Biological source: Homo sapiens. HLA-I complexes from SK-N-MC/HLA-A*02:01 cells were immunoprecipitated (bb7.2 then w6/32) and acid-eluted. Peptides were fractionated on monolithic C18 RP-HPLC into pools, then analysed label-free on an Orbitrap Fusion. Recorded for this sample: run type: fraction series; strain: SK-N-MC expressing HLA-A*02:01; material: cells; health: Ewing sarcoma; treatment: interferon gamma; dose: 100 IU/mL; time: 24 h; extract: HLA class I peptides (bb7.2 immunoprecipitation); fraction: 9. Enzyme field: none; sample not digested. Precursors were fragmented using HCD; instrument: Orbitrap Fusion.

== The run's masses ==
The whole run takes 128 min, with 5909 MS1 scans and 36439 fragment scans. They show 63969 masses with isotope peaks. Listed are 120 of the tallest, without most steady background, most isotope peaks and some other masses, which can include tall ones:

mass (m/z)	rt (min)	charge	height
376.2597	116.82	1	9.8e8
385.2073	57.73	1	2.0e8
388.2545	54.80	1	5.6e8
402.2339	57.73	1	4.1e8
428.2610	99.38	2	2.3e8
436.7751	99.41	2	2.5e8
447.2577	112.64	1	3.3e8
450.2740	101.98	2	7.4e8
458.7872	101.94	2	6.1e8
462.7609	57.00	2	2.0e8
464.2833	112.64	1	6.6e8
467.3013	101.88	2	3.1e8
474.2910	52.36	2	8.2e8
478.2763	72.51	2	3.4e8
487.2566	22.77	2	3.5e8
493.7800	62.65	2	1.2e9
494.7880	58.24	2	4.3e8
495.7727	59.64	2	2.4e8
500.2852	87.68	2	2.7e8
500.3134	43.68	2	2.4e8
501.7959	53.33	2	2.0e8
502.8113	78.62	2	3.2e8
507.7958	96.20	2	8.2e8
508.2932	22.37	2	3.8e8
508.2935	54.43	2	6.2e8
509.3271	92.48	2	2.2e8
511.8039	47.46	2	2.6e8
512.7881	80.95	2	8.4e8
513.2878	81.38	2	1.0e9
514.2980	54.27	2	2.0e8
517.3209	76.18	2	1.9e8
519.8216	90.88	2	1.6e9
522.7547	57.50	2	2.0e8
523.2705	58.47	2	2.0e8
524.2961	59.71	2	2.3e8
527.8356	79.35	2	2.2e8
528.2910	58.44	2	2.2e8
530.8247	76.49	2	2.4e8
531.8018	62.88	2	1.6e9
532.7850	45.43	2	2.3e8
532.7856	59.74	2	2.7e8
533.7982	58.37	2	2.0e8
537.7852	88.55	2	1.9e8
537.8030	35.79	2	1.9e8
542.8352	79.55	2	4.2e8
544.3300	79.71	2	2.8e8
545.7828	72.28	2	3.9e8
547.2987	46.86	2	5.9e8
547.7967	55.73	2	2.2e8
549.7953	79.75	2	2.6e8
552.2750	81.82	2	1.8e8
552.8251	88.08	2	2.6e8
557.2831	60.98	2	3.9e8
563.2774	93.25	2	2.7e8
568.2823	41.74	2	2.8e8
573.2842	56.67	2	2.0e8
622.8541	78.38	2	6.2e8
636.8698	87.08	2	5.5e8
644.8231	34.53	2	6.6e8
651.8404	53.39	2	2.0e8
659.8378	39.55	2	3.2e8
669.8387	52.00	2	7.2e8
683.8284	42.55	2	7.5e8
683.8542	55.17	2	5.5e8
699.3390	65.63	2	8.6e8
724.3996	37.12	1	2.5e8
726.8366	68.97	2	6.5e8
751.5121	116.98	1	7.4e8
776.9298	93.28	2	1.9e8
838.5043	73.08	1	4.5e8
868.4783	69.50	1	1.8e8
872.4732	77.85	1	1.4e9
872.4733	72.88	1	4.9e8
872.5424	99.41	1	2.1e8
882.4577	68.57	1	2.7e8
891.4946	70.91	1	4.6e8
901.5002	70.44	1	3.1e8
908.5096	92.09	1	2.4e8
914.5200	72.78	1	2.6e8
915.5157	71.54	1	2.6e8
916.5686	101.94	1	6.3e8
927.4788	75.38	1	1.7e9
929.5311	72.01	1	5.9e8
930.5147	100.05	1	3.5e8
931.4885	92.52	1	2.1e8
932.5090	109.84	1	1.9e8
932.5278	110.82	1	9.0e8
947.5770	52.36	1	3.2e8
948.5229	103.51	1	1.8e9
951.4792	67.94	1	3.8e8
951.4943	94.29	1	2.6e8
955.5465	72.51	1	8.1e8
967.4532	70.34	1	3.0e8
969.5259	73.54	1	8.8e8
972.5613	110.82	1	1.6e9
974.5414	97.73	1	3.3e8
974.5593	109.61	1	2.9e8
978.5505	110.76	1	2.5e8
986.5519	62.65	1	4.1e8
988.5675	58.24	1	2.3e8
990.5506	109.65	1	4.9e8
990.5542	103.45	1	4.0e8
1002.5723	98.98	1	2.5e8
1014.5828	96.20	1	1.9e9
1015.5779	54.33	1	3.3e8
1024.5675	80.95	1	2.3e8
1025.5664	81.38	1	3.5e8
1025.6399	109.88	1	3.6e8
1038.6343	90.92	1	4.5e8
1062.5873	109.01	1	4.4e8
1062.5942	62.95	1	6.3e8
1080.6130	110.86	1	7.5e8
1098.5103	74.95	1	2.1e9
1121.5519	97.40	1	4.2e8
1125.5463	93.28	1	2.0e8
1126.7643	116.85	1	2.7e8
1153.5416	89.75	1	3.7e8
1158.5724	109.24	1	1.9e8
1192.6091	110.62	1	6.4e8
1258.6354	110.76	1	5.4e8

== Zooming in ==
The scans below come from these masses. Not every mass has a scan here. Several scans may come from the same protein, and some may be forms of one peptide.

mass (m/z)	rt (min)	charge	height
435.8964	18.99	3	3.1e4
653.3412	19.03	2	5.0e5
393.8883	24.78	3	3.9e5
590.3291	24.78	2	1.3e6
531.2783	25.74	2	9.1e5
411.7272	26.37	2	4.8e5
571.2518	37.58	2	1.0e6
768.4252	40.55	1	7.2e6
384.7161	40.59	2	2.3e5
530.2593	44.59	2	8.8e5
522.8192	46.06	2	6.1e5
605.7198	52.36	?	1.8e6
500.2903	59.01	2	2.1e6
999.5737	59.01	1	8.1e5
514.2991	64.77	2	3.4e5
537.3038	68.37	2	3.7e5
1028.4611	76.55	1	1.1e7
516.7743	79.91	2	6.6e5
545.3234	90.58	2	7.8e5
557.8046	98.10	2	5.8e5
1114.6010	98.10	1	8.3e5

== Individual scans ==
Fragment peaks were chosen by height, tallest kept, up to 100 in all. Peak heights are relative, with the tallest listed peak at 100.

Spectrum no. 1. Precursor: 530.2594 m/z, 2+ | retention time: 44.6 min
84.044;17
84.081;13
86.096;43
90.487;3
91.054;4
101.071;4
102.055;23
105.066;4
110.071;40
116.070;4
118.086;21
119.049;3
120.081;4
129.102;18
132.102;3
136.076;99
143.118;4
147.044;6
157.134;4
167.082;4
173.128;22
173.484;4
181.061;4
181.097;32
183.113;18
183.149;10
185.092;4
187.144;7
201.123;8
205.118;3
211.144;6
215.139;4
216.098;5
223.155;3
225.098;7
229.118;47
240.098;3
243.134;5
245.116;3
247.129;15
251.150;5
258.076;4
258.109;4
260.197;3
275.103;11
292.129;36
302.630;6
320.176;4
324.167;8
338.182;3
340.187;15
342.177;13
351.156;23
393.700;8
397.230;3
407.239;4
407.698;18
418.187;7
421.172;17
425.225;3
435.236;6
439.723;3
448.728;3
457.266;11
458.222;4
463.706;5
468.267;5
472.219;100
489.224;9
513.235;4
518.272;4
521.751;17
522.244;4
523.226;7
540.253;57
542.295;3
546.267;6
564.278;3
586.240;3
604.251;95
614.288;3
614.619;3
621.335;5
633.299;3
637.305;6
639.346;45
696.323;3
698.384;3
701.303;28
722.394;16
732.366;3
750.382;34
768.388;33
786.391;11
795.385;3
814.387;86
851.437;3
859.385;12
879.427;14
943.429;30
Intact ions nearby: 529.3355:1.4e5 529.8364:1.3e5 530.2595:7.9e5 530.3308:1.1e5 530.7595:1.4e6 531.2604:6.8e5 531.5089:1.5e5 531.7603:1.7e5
Sequences that fit:
1. YQEPSLHSV, 0.99
From: Fibroblast growth factor 11 (FGF11, Q92914)
What each peak is: 118.086 y1, 205.118 y2, 342.177 y3, 542.295 y5, 639.346 y6, 320.176 y6^2, 768.388 y7, 448.728 y8^2, 292.129 b2, 421.172 b3, 324.167 y3-18, 621.335 y6-18, 750.382 y7-18, 879.427 y8-17, 439.723 y8-18^2, 275.103 b2-17, 521.751 p-17^2, 338.182 internal SLH, 435.236 internal PSLH, 84.044 Imm-E-18, 86.096 Imm-L/I, 101.071 Imm-Q, 102.055 Imm-E, 110.071 Imm-H, 136.076 Imm-Y
Likely interfering peptide: RM[Oxidation]NADPLEV, charge 2, m/z 530.76; its peaks: 247.129 y2, 418.187 b3, 457.266 y4, 489.224 b4, 604.251 b5, 701.303 b6, 814.387 b7, 943.429 b8

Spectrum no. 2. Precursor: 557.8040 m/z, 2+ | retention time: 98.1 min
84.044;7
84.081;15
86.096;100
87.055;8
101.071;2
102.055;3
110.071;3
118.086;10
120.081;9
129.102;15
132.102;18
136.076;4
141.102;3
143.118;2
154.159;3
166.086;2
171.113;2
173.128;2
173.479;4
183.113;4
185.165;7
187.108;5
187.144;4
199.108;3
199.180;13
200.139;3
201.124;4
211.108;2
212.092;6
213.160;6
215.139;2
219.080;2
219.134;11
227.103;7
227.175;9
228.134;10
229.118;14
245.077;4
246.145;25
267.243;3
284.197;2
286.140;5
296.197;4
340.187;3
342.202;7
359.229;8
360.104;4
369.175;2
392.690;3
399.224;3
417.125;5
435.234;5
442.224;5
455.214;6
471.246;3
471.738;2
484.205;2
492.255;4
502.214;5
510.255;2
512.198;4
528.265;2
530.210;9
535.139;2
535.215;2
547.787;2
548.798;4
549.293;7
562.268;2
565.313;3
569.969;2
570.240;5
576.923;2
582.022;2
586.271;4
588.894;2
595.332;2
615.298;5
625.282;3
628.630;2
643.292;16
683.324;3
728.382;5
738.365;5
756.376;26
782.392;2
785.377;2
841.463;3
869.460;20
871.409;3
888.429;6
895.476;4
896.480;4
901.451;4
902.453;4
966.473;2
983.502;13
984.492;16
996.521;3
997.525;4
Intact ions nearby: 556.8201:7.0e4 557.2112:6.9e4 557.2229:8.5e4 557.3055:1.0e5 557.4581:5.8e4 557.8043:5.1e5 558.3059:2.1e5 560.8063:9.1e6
Sequences that fit:
1. IIDEDGLLNL, 0.95
From: Replication factor C subunit 1 (RFC1, P35251)
What each peak is: 132.102 y1, 246.145 y2, 359.229 y3, 888.429 y8, 227.175 b2, 342.202 b3, 471.246 b4, 586.271 b5, 643.292 b6, 756.376 b7, 869.460 b8, 983.502 b9, 228.134 y2-18, 229.118 y2-17, 871.409 y8-17, 984.492 y9-17, 625.282 b6-18, 738.365 b7-18, 966.473 b9-17, 199.180 a2, 615.298 a6, 728.382 a7, 841.463 a8, 548.798 p-18^2, 549.293 p-17^2, 143.118 internal GL-28, 171.113 internal GL, 245.077 internal DE, 284.197 internal GLL, 286.140 internal DGL, 360.104 internal DED, 399.224 internal DGLL, 417.125 internal DEDG, 84.044 Imm-E-18, 86.096 Imm-L/I, 87.055 Imm-N, 102.055 Imm-E

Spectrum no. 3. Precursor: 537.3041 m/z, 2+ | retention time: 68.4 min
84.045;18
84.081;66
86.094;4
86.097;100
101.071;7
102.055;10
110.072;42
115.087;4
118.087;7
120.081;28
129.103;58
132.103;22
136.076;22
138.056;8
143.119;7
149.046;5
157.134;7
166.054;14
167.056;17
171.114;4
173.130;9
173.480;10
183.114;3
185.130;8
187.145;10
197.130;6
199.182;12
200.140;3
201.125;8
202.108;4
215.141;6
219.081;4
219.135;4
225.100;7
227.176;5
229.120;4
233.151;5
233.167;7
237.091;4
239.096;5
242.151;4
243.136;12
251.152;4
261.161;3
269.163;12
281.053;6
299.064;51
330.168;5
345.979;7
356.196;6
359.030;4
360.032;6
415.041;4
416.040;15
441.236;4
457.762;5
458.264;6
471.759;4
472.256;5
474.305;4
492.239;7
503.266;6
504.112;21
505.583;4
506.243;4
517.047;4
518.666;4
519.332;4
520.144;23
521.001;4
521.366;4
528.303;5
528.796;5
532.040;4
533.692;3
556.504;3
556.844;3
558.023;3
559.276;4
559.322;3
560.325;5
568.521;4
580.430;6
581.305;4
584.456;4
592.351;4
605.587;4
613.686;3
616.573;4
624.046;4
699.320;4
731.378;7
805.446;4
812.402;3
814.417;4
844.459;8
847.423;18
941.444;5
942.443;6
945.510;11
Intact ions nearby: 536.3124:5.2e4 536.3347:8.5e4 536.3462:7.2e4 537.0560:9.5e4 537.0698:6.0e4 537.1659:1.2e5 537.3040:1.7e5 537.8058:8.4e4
Sequences that fit:
1. KTLDIFSHI, 0.99
From: PH domain leucine-rich repeat-containing protein phosphatase 2 (PHLPP2, Q6ZVD8)
What each peak is: 132.103 y1, 269.163 y2, 356.196 y3, 503.266 y4, 731.378 y6, 844.459 y7, 945.510 y8, 458.264 b4, 805.446 b7, 471.759 b8^2, 251.152 y2-18, 441.236 b4-17, 528.303 p-18^2, 528.796 p-17^2, 330.168 internal TLD, 84.081 Imm-K-17, 86.097 Imm-L/I, 110.072 Imm-H, 120.081 Imm-F

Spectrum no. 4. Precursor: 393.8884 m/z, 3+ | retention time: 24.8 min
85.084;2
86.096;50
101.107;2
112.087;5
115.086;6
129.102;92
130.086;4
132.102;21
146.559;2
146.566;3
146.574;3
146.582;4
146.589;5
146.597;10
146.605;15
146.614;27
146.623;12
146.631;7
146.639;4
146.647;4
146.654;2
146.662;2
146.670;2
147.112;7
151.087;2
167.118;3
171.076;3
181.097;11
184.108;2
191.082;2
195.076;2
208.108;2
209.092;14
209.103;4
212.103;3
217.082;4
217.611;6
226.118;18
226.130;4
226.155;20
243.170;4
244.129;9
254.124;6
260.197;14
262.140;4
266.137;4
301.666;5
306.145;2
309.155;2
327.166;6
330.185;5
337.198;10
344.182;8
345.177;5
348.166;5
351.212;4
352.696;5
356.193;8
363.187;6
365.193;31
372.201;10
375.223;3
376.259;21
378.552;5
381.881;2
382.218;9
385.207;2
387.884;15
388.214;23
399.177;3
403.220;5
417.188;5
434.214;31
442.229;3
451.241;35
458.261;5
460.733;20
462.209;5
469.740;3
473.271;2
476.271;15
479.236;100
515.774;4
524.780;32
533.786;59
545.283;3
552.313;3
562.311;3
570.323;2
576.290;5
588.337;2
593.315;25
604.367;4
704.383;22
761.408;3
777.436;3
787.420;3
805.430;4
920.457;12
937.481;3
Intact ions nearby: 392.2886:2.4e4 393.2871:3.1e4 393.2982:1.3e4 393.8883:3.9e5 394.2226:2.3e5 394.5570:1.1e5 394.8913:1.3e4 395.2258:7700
Sequences that fit:
1. [Gln->pyro-Glu]-QPRNPKTDKL, 0.99
From: Sodium/potassium-transporting ATPase subunit alpha-1 (ATP1A1, P05023)
What each peak is: 132.102 y1, 260.197 y2, 375.223 y3, 476.271 y4, 604.367 y5, 351.212 y6^2, 209.092 b2, 365.193 b3, 479.236 b4, 576.290 b5, 704.383 b6, 352.696 b6^2, 805.430 b7, 403.220 b7^2, 920.457 b8, 460.733 b8^2, 524.780 b9^2, 243.170 y2-17, 458.261 y4-18, 191.082 b2-18, 348.166 b3-17, 462.209 b4-17, 344.182 b6-17^2, 787.420 b7-18, 515.774 b9-18^2, 181.097 a2, 337.198 a3, 451.241 a4, 777.436 a7, 387.884 p-18^3, 388.214 p-17^3, 184.108 internal NP-28, 212.103 internal NP, 217.082 internal TD, 226.155 internal PK, 244.129 internal DK, 327.166 internal KTD-18, 345.177 internal KTD, 442.229 internal PKTD, 473.271 internal KTDK, 570.323 internal PKTDK, 86.096 Imm-L/I, 101.107 Imm-K, 112.087 Imm-R-17

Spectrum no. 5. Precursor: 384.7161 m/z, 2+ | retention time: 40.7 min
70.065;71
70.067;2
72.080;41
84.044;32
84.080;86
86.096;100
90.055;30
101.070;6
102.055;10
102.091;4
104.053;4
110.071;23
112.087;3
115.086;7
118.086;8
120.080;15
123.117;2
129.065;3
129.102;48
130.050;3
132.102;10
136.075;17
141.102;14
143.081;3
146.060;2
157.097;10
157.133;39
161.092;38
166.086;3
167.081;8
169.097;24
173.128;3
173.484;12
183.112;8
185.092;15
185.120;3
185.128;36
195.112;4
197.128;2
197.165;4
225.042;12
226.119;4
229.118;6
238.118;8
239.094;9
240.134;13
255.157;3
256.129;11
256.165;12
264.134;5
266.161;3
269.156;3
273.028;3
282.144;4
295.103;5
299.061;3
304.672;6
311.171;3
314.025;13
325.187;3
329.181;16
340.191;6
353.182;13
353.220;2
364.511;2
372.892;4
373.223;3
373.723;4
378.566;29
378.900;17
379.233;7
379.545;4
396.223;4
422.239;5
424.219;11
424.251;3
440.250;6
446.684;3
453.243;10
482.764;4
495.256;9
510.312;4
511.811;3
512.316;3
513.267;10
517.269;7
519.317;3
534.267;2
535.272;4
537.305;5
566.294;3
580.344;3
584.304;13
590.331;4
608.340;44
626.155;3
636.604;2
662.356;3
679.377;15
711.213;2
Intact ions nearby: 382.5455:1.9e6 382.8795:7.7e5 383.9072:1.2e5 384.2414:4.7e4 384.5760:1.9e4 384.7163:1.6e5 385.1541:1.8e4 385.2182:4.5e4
Sequences that fit:
1. ALAPSPAAA, 0.99
From: Proline-rich nuclear receptor coactivator 1 (PNRC1, Q12796)
What each peak is: 90.055 y1, 161.092 y2, 329.181 y4, 513.267 y6, 584.304 y7, 185.128 b2, 256.165 b3, 353.220 b4, 440.250 b5, 537.305 b6, 608.340 b7, 679.377 b8, 143.081 y2-18, 311.171 y4-18, 495.256 y6-18, 566.294 y7-18, 422.239 b5-18, 590.331 b7-18, 157.133 a2, 580.344 a7, 238.118 internal APS-18, 240.134 internal PAA, 256.129 internal APS, 264.134 internal PSP-18, 282.144 internal PSP, 353.182 internal APSP, 424.219 internal PSPAA, 70.065 Imm-P, 86.096 Imm-L/I

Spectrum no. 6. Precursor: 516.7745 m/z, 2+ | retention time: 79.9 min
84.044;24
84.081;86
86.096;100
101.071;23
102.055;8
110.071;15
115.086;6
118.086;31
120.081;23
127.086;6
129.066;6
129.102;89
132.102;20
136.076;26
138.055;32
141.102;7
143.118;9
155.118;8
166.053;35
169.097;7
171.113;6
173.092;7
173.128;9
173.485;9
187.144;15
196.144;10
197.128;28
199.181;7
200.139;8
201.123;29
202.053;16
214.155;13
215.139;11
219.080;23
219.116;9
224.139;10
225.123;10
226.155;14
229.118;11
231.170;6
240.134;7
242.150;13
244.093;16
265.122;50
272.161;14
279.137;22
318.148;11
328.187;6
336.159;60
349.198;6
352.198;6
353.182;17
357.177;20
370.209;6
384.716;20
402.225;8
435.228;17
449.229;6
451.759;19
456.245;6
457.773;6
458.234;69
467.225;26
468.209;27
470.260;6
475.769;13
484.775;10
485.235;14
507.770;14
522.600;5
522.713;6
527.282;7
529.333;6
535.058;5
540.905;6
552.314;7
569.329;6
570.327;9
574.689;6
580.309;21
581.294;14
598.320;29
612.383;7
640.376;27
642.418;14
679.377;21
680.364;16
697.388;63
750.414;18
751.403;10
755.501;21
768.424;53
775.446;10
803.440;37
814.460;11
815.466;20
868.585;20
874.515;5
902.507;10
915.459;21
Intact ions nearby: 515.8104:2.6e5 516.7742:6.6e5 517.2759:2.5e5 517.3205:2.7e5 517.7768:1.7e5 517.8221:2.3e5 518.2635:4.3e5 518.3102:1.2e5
Sequences that fit:
1. QLQDLVAM[Oxidation]V, 0.99
From: Pericentriolar material 1 protein (PCM1, Q15154)
What each peak is: 118.086 y1, 265.122 y2, 336.159 y3, 435.228 y4, 242.150 b2, 370.209 b3, 485.235 b4, 598.320 b5, 697.388 b6, 768.424 b7, 915.459 b8, 201.123 y2-64, 272.161 y3-64, 318.148 y3-18, 224.139 b2-18, 225.123 b2-17, 352.198 b3-18, 353.182 b3-17, 467.225 b4-18, 468.209 b4-17, 580.309 b5-18, 581.294 b5-17, 679.377 b6-18, 680.364 b6-17, 750.414 b7-18, 751.403 b7-17, 101.071 a1, 214.155 a2, 570.327 a5, 484.775 p-64^2, 507.770 p-18^2, 328.187 internal DLV, 357.177 internal LQD, 456.245 internal QDLV, 470.260 internal LQDL, 84.044 Imm-Q-17, 86.096 Imm-L/I

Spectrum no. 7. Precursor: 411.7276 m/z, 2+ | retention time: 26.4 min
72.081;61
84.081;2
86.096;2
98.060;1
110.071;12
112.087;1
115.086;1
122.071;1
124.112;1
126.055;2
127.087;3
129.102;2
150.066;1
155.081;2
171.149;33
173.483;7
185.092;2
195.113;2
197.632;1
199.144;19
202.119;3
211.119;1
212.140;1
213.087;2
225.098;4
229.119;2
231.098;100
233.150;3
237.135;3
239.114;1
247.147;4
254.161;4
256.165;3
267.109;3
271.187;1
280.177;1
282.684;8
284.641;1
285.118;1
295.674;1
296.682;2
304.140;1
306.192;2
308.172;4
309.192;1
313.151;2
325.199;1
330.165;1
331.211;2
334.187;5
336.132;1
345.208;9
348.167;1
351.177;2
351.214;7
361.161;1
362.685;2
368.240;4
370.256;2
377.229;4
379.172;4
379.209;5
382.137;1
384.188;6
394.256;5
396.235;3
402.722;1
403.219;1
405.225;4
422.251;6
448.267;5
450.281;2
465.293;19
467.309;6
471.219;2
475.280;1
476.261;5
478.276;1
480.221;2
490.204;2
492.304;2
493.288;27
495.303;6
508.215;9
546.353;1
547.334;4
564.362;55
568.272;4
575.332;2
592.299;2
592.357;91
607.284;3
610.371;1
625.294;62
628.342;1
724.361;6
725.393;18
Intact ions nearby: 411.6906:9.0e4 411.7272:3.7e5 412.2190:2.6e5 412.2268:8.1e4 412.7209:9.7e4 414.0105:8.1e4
Sequences that fit:
1. PPRAAVPD, 0.95
From: Sodium/potassium-transporting ATPase subunit alpha-1 (ATP1A1, P05023) (or a close relative)
What each peak is: 231.098 y2, 330.165 y3, 628.342 y6, 725.393 y7, 195.113 b2, 351.214 b3, 422.251 b4, 493.288 b5, 247.147 b5^2, 592.357 b6, 296.682 b6^2, 345.208 b7^2, 213.087 y2-18, 334.187 b3-17, 405.225 b4-17, 475.280 b5-18, 476.261 b5-17, 575.332 b6-17, 394.256 a4, 465.293 a5, 564.362 a6, 402.722 p-18^2, 254.161 internal PR, 325.199 internal PRA, 396.235 internal PRAA, 495.303 internal PRAAV, 72.081 Imm-V, 112.087 Imm-R-17, 403.219 p-18^2 13C

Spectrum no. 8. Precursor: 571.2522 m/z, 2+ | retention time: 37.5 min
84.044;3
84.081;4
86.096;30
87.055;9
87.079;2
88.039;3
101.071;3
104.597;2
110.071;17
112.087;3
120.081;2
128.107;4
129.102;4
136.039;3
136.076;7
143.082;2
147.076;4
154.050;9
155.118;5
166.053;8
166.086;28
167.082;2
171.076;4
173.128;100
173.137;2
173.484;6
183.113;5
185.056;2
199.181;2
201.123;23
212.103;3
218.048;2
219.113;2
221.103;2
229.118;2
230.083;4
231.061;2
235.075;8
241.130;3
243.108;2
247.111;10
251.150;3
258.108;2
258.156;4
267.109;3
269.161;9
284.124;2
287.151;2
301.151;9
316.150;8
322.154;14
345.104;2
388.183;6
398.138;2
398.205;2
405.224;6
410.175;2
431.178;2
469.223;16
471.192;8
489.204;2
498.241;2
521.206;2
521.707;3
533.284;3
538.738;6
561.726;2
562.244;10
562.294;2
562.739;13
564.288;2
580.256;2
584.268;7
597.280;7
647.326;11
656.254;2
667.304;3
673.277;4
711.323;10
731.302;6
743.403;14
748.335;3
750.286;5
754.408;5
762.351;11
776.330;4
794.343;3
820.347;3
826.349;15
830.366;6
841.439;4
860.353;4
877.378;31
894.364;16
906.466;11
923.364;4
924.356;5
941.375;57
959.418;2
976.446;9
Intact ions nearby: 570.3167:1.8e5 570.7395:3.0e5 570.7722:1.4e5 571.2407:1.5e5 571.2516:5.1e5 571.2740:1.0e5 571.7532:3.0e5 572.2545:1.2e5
Sequences that fit:
1. SLDDNQFRM[Oxidation], 0.99
From: Calmodulin-binding transcription activator 1 (CAMTA1, Q9Y6Y1) (or a close relative)
What each peak is: 166.053 y1, 322.154 y2, 469.223 y3, 597.280 y4, 711.323 y5, 826.349 y6, 941.375 y7, 471.192 y7^2, 201.123 b2, 316.150 b3, 431.178 b4, 673.277 b6, 820.347 b7, 976.446 b8, 258.156 y2-64, 405.224 y3-64, 533.284 y4-64, 580.256 y4-17, 647.326 y5-64, 762.351 y6-64, 877.378 y7-64, 923.364 y7-18, 924.356 y7-17, 183.113 b2-18, 656.254 b6-17, 959.418 b8-17, 173.128 a2, 562.244 p-18^2, 562.739 p-17^2, 229.118 internal LD, 231.061 internal DD, 243.108 internal NQ, 345.104 internal DDN, 84.044 Imm-Q-17, 86.096 Imm-L/I, 87.055 Imm-N, 88.039 Imm-D, 101.071 Imm-Q, 112.087 Imm-R-17, 120.081 Imm-F

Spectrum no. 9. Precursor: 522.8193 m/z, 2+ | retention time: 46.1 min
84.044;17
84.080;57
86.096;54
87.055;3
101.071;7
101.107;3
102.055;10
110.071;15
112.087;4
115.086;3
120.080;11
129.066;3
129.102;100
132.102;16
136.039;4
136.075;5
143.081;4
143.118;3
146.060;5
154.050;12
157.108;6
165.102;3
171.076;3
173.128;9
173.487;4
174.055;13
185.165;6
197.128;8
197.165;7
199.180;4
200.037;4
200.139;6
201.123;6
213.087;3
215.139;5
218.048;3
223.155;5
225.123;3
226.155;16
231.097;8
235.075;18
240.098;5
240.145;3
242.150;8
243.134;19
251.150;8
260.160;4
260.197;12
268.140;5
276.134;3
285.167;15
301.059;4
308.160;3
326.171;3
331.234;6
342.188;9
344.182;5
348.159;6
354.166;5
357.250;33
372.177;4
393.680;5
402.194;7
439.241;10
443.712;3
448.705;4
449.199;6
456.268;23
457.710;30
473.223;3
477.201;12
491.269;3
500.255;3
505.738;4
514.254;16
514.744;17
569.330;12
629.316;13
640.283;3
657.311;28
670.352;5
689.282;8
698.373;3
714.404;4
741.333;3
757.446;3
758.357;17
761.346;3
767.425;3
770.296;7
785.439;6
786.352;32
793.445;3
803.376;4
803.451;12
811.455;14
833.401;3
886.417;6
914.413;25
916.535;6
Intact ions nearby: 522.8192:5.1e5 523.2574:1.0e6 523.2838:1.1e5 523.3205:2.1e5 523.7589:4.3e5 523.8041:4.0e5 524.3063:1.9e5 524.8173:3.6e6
Sequences that fit:
1. KITELEAKL, 0.90
From: Coiled-coil domain-containing protein 169 (CCDC169, A6NNP5)
What each peak is: 132.102 y1, 260.197 y2, 331.234 y3, 803.451 y7, 916.535 y8, 714.404 b6, 785.439 b7, 767.425 b7-18, 101.107 a1, 757.446 a7, 84.044 Imm-E-18, 84.080 Imm-K-17, 86.096 Imm-L/I, 102.055 Imm-E

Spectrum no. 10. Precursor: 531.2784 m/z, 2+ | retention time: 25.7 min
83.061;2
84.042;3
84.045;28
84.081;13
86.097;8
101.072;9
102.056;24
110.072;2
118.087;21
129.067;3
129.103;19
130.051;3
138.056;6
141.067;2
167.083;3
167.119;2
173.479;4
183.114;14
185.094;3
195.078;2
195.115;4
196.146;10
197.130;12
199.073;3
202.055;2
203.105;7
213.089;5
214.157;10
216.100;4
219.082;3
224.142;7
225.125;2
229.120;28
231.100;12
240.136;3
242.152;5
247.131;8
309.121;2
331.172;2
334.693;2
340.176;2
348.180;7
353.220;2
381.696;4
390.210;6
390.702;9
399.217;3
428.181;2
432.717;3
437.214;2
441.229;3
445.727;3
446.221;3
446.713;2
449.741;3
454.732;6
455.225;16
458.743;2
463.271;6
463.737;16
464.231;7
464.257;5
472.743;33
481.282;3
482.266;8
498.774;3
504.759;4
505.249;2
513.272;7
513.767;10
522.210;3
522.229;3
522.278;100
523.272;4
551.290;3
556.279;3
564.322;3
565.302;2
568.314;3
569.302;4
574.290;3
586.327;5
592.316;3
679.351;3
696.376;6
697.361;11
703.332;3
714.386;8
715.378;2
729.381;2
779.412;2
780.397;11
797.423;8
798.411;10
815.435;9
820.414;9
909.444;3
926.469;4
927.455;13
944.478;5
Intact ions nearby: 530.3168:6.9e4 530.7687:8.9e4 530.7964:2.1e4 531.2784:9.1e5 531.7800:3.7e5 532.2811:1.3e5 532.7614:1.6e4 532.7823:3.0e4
Sequences that fit:
1. QLKESQTEV, 0.99
From: Leucine zipper putative tumor suppressor 1 (LZTS1, Q9Y250)
What each peak is: 118.087 y1, 247.131 y2, 348.180 y3, 820.414 y7, 242.152 b2, 586.327 b5, 714.386 b6, 815.435 b7, 944.478 b8, 472.743 b8^2, 229.120 y2-18, 458.743 y8-17^2, 224.142 b2-18, 225.125 b2-17, 353.220 b3-17, 481.282 b4-18, 482.266 b4-17, 568.314 b5-18, 569.302 b5-17, 696.376 b6-18, 697.361 b6-17, 797.423 b7-18, 798.411 b7-17, 399.217 b7-18^2, 926.469 b8-18, 927.455 b8-17, 463.737 b8-18^2, 464.231 b8-17^2, 101.072 a1, 214.157 a2, 522.278 p-18^2, 203.105 internal TE-28, 213.089 internal TE-18, 216.100 internal SQ, 231.100 internal TE, 84.045 Imm-E-18, 84.081 Imm-K-17, 86.097 Imm-L/I, 102.056 Imm-E

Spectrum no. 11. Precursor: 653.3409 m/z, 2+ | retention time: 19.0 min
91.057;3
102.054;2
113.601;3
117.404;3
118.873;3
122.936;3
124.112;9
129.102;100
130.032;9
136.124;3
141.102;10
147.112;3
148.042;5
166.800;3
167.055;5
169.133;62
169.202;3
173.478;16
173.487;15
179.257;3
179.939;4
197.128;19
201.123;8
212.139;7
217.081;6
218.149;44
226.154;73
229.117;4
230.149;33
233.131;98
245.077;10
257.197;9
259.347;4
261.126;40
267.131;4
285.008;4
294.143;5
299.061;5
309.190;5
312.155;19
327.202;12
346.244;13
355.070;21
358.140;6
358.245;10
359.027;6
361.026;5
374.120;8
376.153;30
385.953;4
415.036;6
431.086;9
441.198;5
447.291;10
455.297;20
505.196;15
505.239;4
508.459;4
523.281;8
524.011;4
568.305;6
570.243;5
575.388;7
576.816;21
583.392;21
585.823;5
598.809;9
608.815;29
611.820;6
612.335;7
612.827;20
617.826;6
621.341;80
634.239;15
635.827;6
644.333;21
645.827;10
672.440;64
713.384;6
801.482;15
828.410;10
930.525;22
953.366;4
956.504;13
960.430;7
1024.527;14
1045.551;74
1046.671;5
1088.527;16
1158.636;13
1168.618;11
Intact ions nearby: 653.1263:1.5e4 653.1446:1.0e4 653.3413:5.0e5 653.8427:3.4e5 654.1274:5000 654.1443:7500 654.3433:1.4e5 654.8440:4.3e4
Sequences that fit:
1. M[Oxidation]LDEEPKTKKA, 0.99
From: Replication factor C subunit 1 (RFC1, P35251)
What each peak is: 218.149 y2, 346.244 y3, 447.291 y4, 575.388 y5, 672.440 y6, 801.482 y7, 930.525 y8, 1045.551 y9, 523.281 y9^2, 1158.636 y10, 261.126 b2, 376.153 b3, 505.196 b4, 634.239 b5, 960.430 b8, 1088.527 b9, 608.815 b10^2, 201.123 y2-17, 197.128 b2-64, 312.155 b3-64, 358.140 b3-18, 441.198 b4-64, 570.243 b5-64, 1024.527 b9-64, 233.131 a2, 621.341 p-64^2, 644.333 p-18^2, 309.190 internal PKT-18, 327.202 internal PKT, 358.245 internal KTK, 374.120 internal DEE, 455.297 internal PKTK, 583.392 internal PKTKK, 102.054 Imm-E

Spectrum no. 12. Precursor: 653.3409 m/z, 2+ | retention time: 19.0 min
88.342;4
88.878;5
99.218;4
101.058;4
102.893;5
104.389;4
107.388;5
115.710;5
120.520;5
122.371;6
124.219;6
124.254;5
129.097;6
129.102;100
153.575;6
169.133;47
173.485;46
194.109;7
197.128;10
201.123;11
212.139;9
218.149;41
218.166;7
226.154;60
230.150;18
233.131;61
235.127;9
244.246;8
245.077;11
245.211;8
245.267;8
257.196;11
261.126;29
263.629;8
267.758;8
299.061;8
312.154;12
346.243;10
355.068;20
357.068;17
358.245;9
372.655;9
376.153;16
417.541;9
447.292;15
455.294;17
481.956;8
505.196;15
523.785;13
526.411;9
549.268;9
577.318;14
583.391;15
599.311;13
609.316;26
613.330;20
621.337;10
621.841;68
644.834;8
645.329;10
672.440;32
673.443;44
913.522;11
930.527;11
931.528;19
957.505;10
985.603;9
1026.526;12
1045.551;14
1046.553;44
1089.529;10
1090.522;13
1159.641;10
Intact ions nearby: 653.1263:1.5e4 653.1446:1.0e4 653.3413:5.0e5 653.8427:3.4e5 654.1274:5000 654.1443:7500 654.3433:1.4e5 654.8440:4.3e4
The same precursor as scan 11 and at about the same time. Shared peaks include that scan's b3, b4, y2, y3, y4, y6, y8 and y9.
Sequences that fit:
1. M[Oxidation]LDEEPKTKKA, 0.99
From: Replication factor C subunit 1 (RFC1, P35251)
What each peak is: 218.149 y2, 346.243 y3, 447.292 y4, 672.440 y6, 930.527 y8, 1045.551 y9, 261.126 b2, 376.153 b3, 505.196 b4, 201.123 y2-17, 197.128 b2-64, 312.154 b3-64, 233.131 a2, 621.337 p-64^2, 358.245 internal KTK, 455.294 internal PKTK, 583.391 internal PKTKK

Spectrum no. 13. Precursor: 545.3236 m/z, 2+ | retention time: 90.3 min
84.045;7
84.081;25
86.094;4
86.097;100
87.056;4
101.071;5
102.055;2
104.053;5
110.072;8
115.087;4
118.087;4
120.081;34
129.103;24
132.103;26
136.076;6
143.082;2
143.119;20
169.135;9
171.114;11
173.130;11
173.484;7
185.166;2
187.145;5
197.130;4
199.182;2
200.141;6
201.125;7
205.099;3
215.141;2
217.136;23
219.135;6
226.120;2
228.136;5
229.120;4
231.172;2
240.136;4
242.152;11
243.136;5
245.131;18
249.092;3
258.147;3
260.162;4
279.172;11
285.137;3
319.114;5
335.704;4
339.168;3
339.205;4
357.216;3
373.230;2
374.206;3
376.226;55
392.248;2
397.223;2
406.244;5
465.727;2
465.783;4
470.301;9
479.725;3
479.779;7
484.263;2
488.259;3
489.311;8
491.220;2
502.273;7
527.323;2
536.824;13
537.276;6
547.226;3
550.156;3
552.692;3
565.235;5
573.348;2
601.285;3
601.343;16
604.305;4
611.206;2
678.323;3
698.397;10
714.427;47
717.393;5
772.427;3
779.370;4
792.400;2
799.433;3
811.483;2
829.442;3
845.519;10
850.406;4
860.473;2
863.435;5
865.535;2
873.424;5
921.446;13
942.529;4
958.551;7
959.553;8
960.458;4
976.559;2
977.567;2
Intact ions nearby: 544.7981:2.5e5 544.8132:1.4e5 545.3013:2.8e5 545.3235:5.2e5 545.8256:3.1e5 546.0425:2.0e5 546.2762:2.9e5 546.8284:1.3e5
Sequences that fit:
1. IMKEVIPFL, 0.99
From: Pericentriolar material 1 protein (PCM1, Q15154)
What each peak is: 132.103 y1, 279.172 y2, 376.226 y3, 489.311 y4, 845.519 y7, 976.559 y8, 245.131 b2, 373.230 b3, 502.273 b4, 601.343 b5, 714.427 b6, 811.483 b7, 406.244 b7^2, 958.551 b8, 479.779 b8^2, 484.263 b4-18, 217.136 a2, 573.348 a5, 201.125 internal EV-28, 229.120 internal EV, 240.136 internal KE-18, 258.147 internal KE, 339.205 internal KEV-18, 357.216 internal KEV, 470.301 internal KEVI, 488.259 internal MKEV, 84.045 Imm-E-18, 84.081 Imm-K-17, 86.097 Imm-L/I, 102.055 Imm-E, 104.053 Imm-M, 120.081 Imm-F, 959.553 b8 13C, 977.567 y8 13C

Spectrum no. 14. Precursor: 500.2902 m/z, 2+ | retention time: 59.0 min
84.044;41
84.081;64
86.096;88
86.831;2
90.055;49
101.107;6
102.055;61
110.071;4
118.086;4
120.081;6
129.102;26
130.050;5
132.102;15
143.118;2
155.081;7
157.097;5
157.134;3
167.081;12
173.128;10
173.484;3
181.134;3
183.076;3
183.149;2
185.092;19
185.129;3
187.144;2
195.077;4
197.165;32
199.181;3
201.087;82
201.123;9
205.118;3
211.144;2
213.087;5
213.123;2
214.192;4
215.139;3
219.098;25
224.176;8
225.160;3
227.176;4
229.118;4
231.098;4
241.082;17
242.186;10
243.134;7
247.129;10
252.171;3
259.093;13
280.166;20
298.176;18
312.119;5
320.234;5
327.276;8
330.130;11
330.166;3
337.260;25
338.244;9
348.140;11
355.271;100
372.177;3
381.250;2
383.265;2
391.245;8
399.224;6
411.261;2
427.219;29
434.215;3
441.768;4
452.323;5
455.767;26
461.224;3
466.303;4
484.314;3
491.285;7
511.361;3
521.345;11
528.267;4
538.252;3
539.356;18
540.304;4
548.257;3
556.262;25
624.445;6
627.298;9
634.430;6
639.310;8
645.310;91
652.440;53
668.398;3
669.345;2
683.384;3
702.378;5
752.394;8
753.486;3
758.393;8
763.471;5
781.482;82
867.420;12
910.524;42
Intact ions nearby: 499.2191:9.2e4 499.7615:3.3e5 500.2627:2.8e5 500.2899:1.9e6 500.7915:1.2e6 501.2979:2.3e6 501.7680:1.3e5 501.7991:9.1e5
Sequences that fit:
1. KLLPSIEEA, 0.99
From: Lysine-specific demethylase 6A (KDM6A, O15550)
What each peak is: 90.055 y1, 219.098 y2, 348.140 y3, 461.224 y4, 548.257 y5, 645.310 y6, 758.393 y7, 242.186 b2, 355.271 b3, 452.323 b4, 539.356 b5, 652.440 b6, 781.482 b7, 391.245 b7^2, 910.524 b8, 455.767 b8^2, 201.087 y2-18, 330.130 y3-18, 627.298 y6-18, 224.176 b2-18, 225.160 b2-17, 337.260 b3-18, 338.244 b3-17, 521.345 b5-18, 634.430 b6-18, 763.471 b7-18, 101.107 a1, 214.192 a2, 327.276 a3, 511.361 a5, 624.445 a6, 753.486 a7, 491.285 p-18^2, 157.097 internal PS-28, 167.081 internal PS-18, 173.128 internal SI-28, 183.149 internal LP-28, 185.092 internal PS, 199.181 internal LL-28, 201.123 internal SI, 211.144 internal LP, 215.139 internal IE-28, 227.176 internal LL, 231.098 internal EE-28, 241.082 internal EE-18, 243.134 internal IE, 259.093 internal EE, 280.166 internal LPS-18, 298.176 internal LPS, 330.166 internal SIE, 372.177 internal IEE, 411.261 internal LLPS, 427.219 internal PSIE, 556.262 internal PSIEE, 84.044 Imm-E-18, 84.081 Imm-K-17, 86.096 Imm-L/I, 102.055 Imm-E

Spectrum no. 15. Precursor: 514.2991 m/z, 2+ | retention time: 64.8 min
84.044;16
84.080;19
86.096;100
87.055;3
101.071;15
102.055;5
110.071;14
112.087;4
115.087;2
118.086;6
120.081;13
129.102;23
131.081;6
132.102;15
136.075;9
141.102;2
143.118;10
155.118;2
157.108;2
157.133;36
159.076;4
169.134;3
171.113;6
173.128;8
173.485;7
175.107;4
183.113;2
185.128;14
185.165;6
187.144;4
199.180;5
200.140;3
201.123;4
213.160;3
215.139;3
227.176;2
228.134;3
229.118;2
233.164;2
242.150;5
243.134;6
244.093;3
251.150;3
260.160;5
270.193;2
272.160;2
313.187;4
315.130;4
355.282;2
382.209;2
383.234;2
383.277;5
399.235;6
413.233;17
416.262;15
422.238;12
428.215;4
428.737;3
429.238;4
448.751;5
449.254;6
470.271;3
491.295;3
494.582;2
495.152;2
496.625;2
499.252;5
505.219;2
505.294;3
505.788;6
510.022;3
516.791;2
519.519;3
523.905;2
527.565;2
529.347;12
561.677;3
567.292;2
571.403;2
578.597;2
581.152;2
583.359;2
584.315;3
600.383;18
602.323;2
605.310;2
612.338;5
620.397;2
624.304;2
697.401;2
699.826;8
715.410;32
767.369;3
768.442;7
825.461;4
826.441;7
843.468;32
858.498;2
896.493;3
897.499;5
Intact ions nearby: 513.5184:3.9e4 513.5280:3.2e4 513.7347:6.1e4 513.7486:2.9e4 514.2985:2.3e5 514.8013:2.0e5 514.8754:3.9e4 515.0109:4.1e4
Sequences that fit:
1. ALQDAIRQL, 0.99
From: Peroxisomal sarcosine oxidase (PIPOX, Q9P0Z9)
What each peak is: 132.102 y1, 260.160 y2, 416.262 y3, 529.347 y4, 600.383 y5, 715.410 y6, 843.468 y7, 422.238 y7^2, 185.128 b2, 313.187 b3, 428.215 b4, 499.252 b5, 612.338 b6, 768.442 b7, 896.493 b8, 448.751 b8^2, 242.150 y2-18, 243.134 y2-17, 399.235 y3-17, 583.359 y5-17, 697.401 y6-18, 825.461 y7-18, 826.441 y7-17, 413.233 y7-18^2, 470.271 y8-17^2, 157.133 a2, 505.294 p-18^2, 505.788 p-17^2, 244.093 internal QD, 270.193 internal IR, 315.130 internal QDA, 84.044 Imm-Q-17, 86.096 Imm-L/I, 101.071 Imm-Q, 112.087 Imm-R-17

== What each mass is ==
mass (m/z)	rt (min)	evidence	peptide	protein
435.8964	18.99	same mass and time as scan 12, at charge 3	M[Oxidation]LDEEPKTKKA	RFC1
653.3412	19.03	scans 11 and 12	M[Oxidation]LDEEPKTKKA	RFC1
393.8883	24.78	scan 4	[Gln->pyro-Glu]-QPRNPKTDKL	ATP1A1
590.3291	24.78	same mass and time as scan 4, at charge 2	[Gln->pyro-Glu]-QPRNPKTDKL	ATP1A1
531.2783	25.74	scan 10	QLKESQTEV	LZTS1
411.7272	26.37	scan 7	PPRAAVPD	ATP1A1 (or a close relative)
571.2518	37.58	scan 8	SLDDNQFRM[Oxidation]	CAMTA1 (or a close relative)
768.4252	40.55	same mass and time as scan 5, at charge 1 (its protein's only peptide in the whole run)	ALAPSPAAA	PNRC1 (rests on one peptide)
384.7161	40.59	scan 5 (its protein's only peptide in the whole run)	ALAPSPAAA	PNRC1 (rests on one peptide)
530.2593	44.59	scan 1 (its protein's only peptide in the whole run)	YQEPSLHSV	FGF11 (rests on one peptide)
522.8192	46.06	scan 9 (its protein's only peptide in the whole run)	KITELEAKL	CCDC169 (rests on one peptide)
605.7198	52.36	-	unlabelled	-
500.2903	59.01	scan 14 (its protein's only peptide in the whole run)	KLLPSIEEA	KDM6A (rests on one peptide)
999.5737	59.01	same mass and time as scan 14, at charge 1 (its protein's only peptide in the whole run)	KLLPSIEEA	KDM6A (rests on one peptide)
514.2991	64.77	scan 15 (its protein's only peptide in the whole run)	ALQDAIRQL	PIPOX (rests on one peptide)
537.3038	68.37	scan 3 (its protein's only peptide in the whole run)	KTLDIFSHI	PHLPP2 (rests on one peptide)
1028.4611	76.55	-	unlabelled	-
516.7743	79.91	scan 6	QLQDLVAM[Oxidation]V	PCM1
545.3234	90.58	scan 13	IMKEVIPFL	PCM1
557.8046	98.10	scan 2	IIDEDGLLNL	RFC1
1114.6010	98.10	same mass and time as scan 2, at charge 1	IIDEDGLLNL	RFC1

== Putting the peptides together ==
- Scans 2, 11 and 12: 2 peptides of Replication factor C subunit 1 (RFC1, P35251). These scans cover residues 231-241 and 469-478 of its 1148 residues.
- Scans 4 and 7: 2 peptides of Sodium/potassium-transporting ATPase subunit alpha-1 (ATP1A1, P05023). These scans cover residues 594-601 and 835-844 of its 1023 residues. 1 of the peptides could also come from a close relative.
- Scans 6 and 13: 2 peptides of Pericentriolar material 1 protein (PCM1, Q15154). These scans cover residues 671-679 and 1600-1608 of its 2024 residues.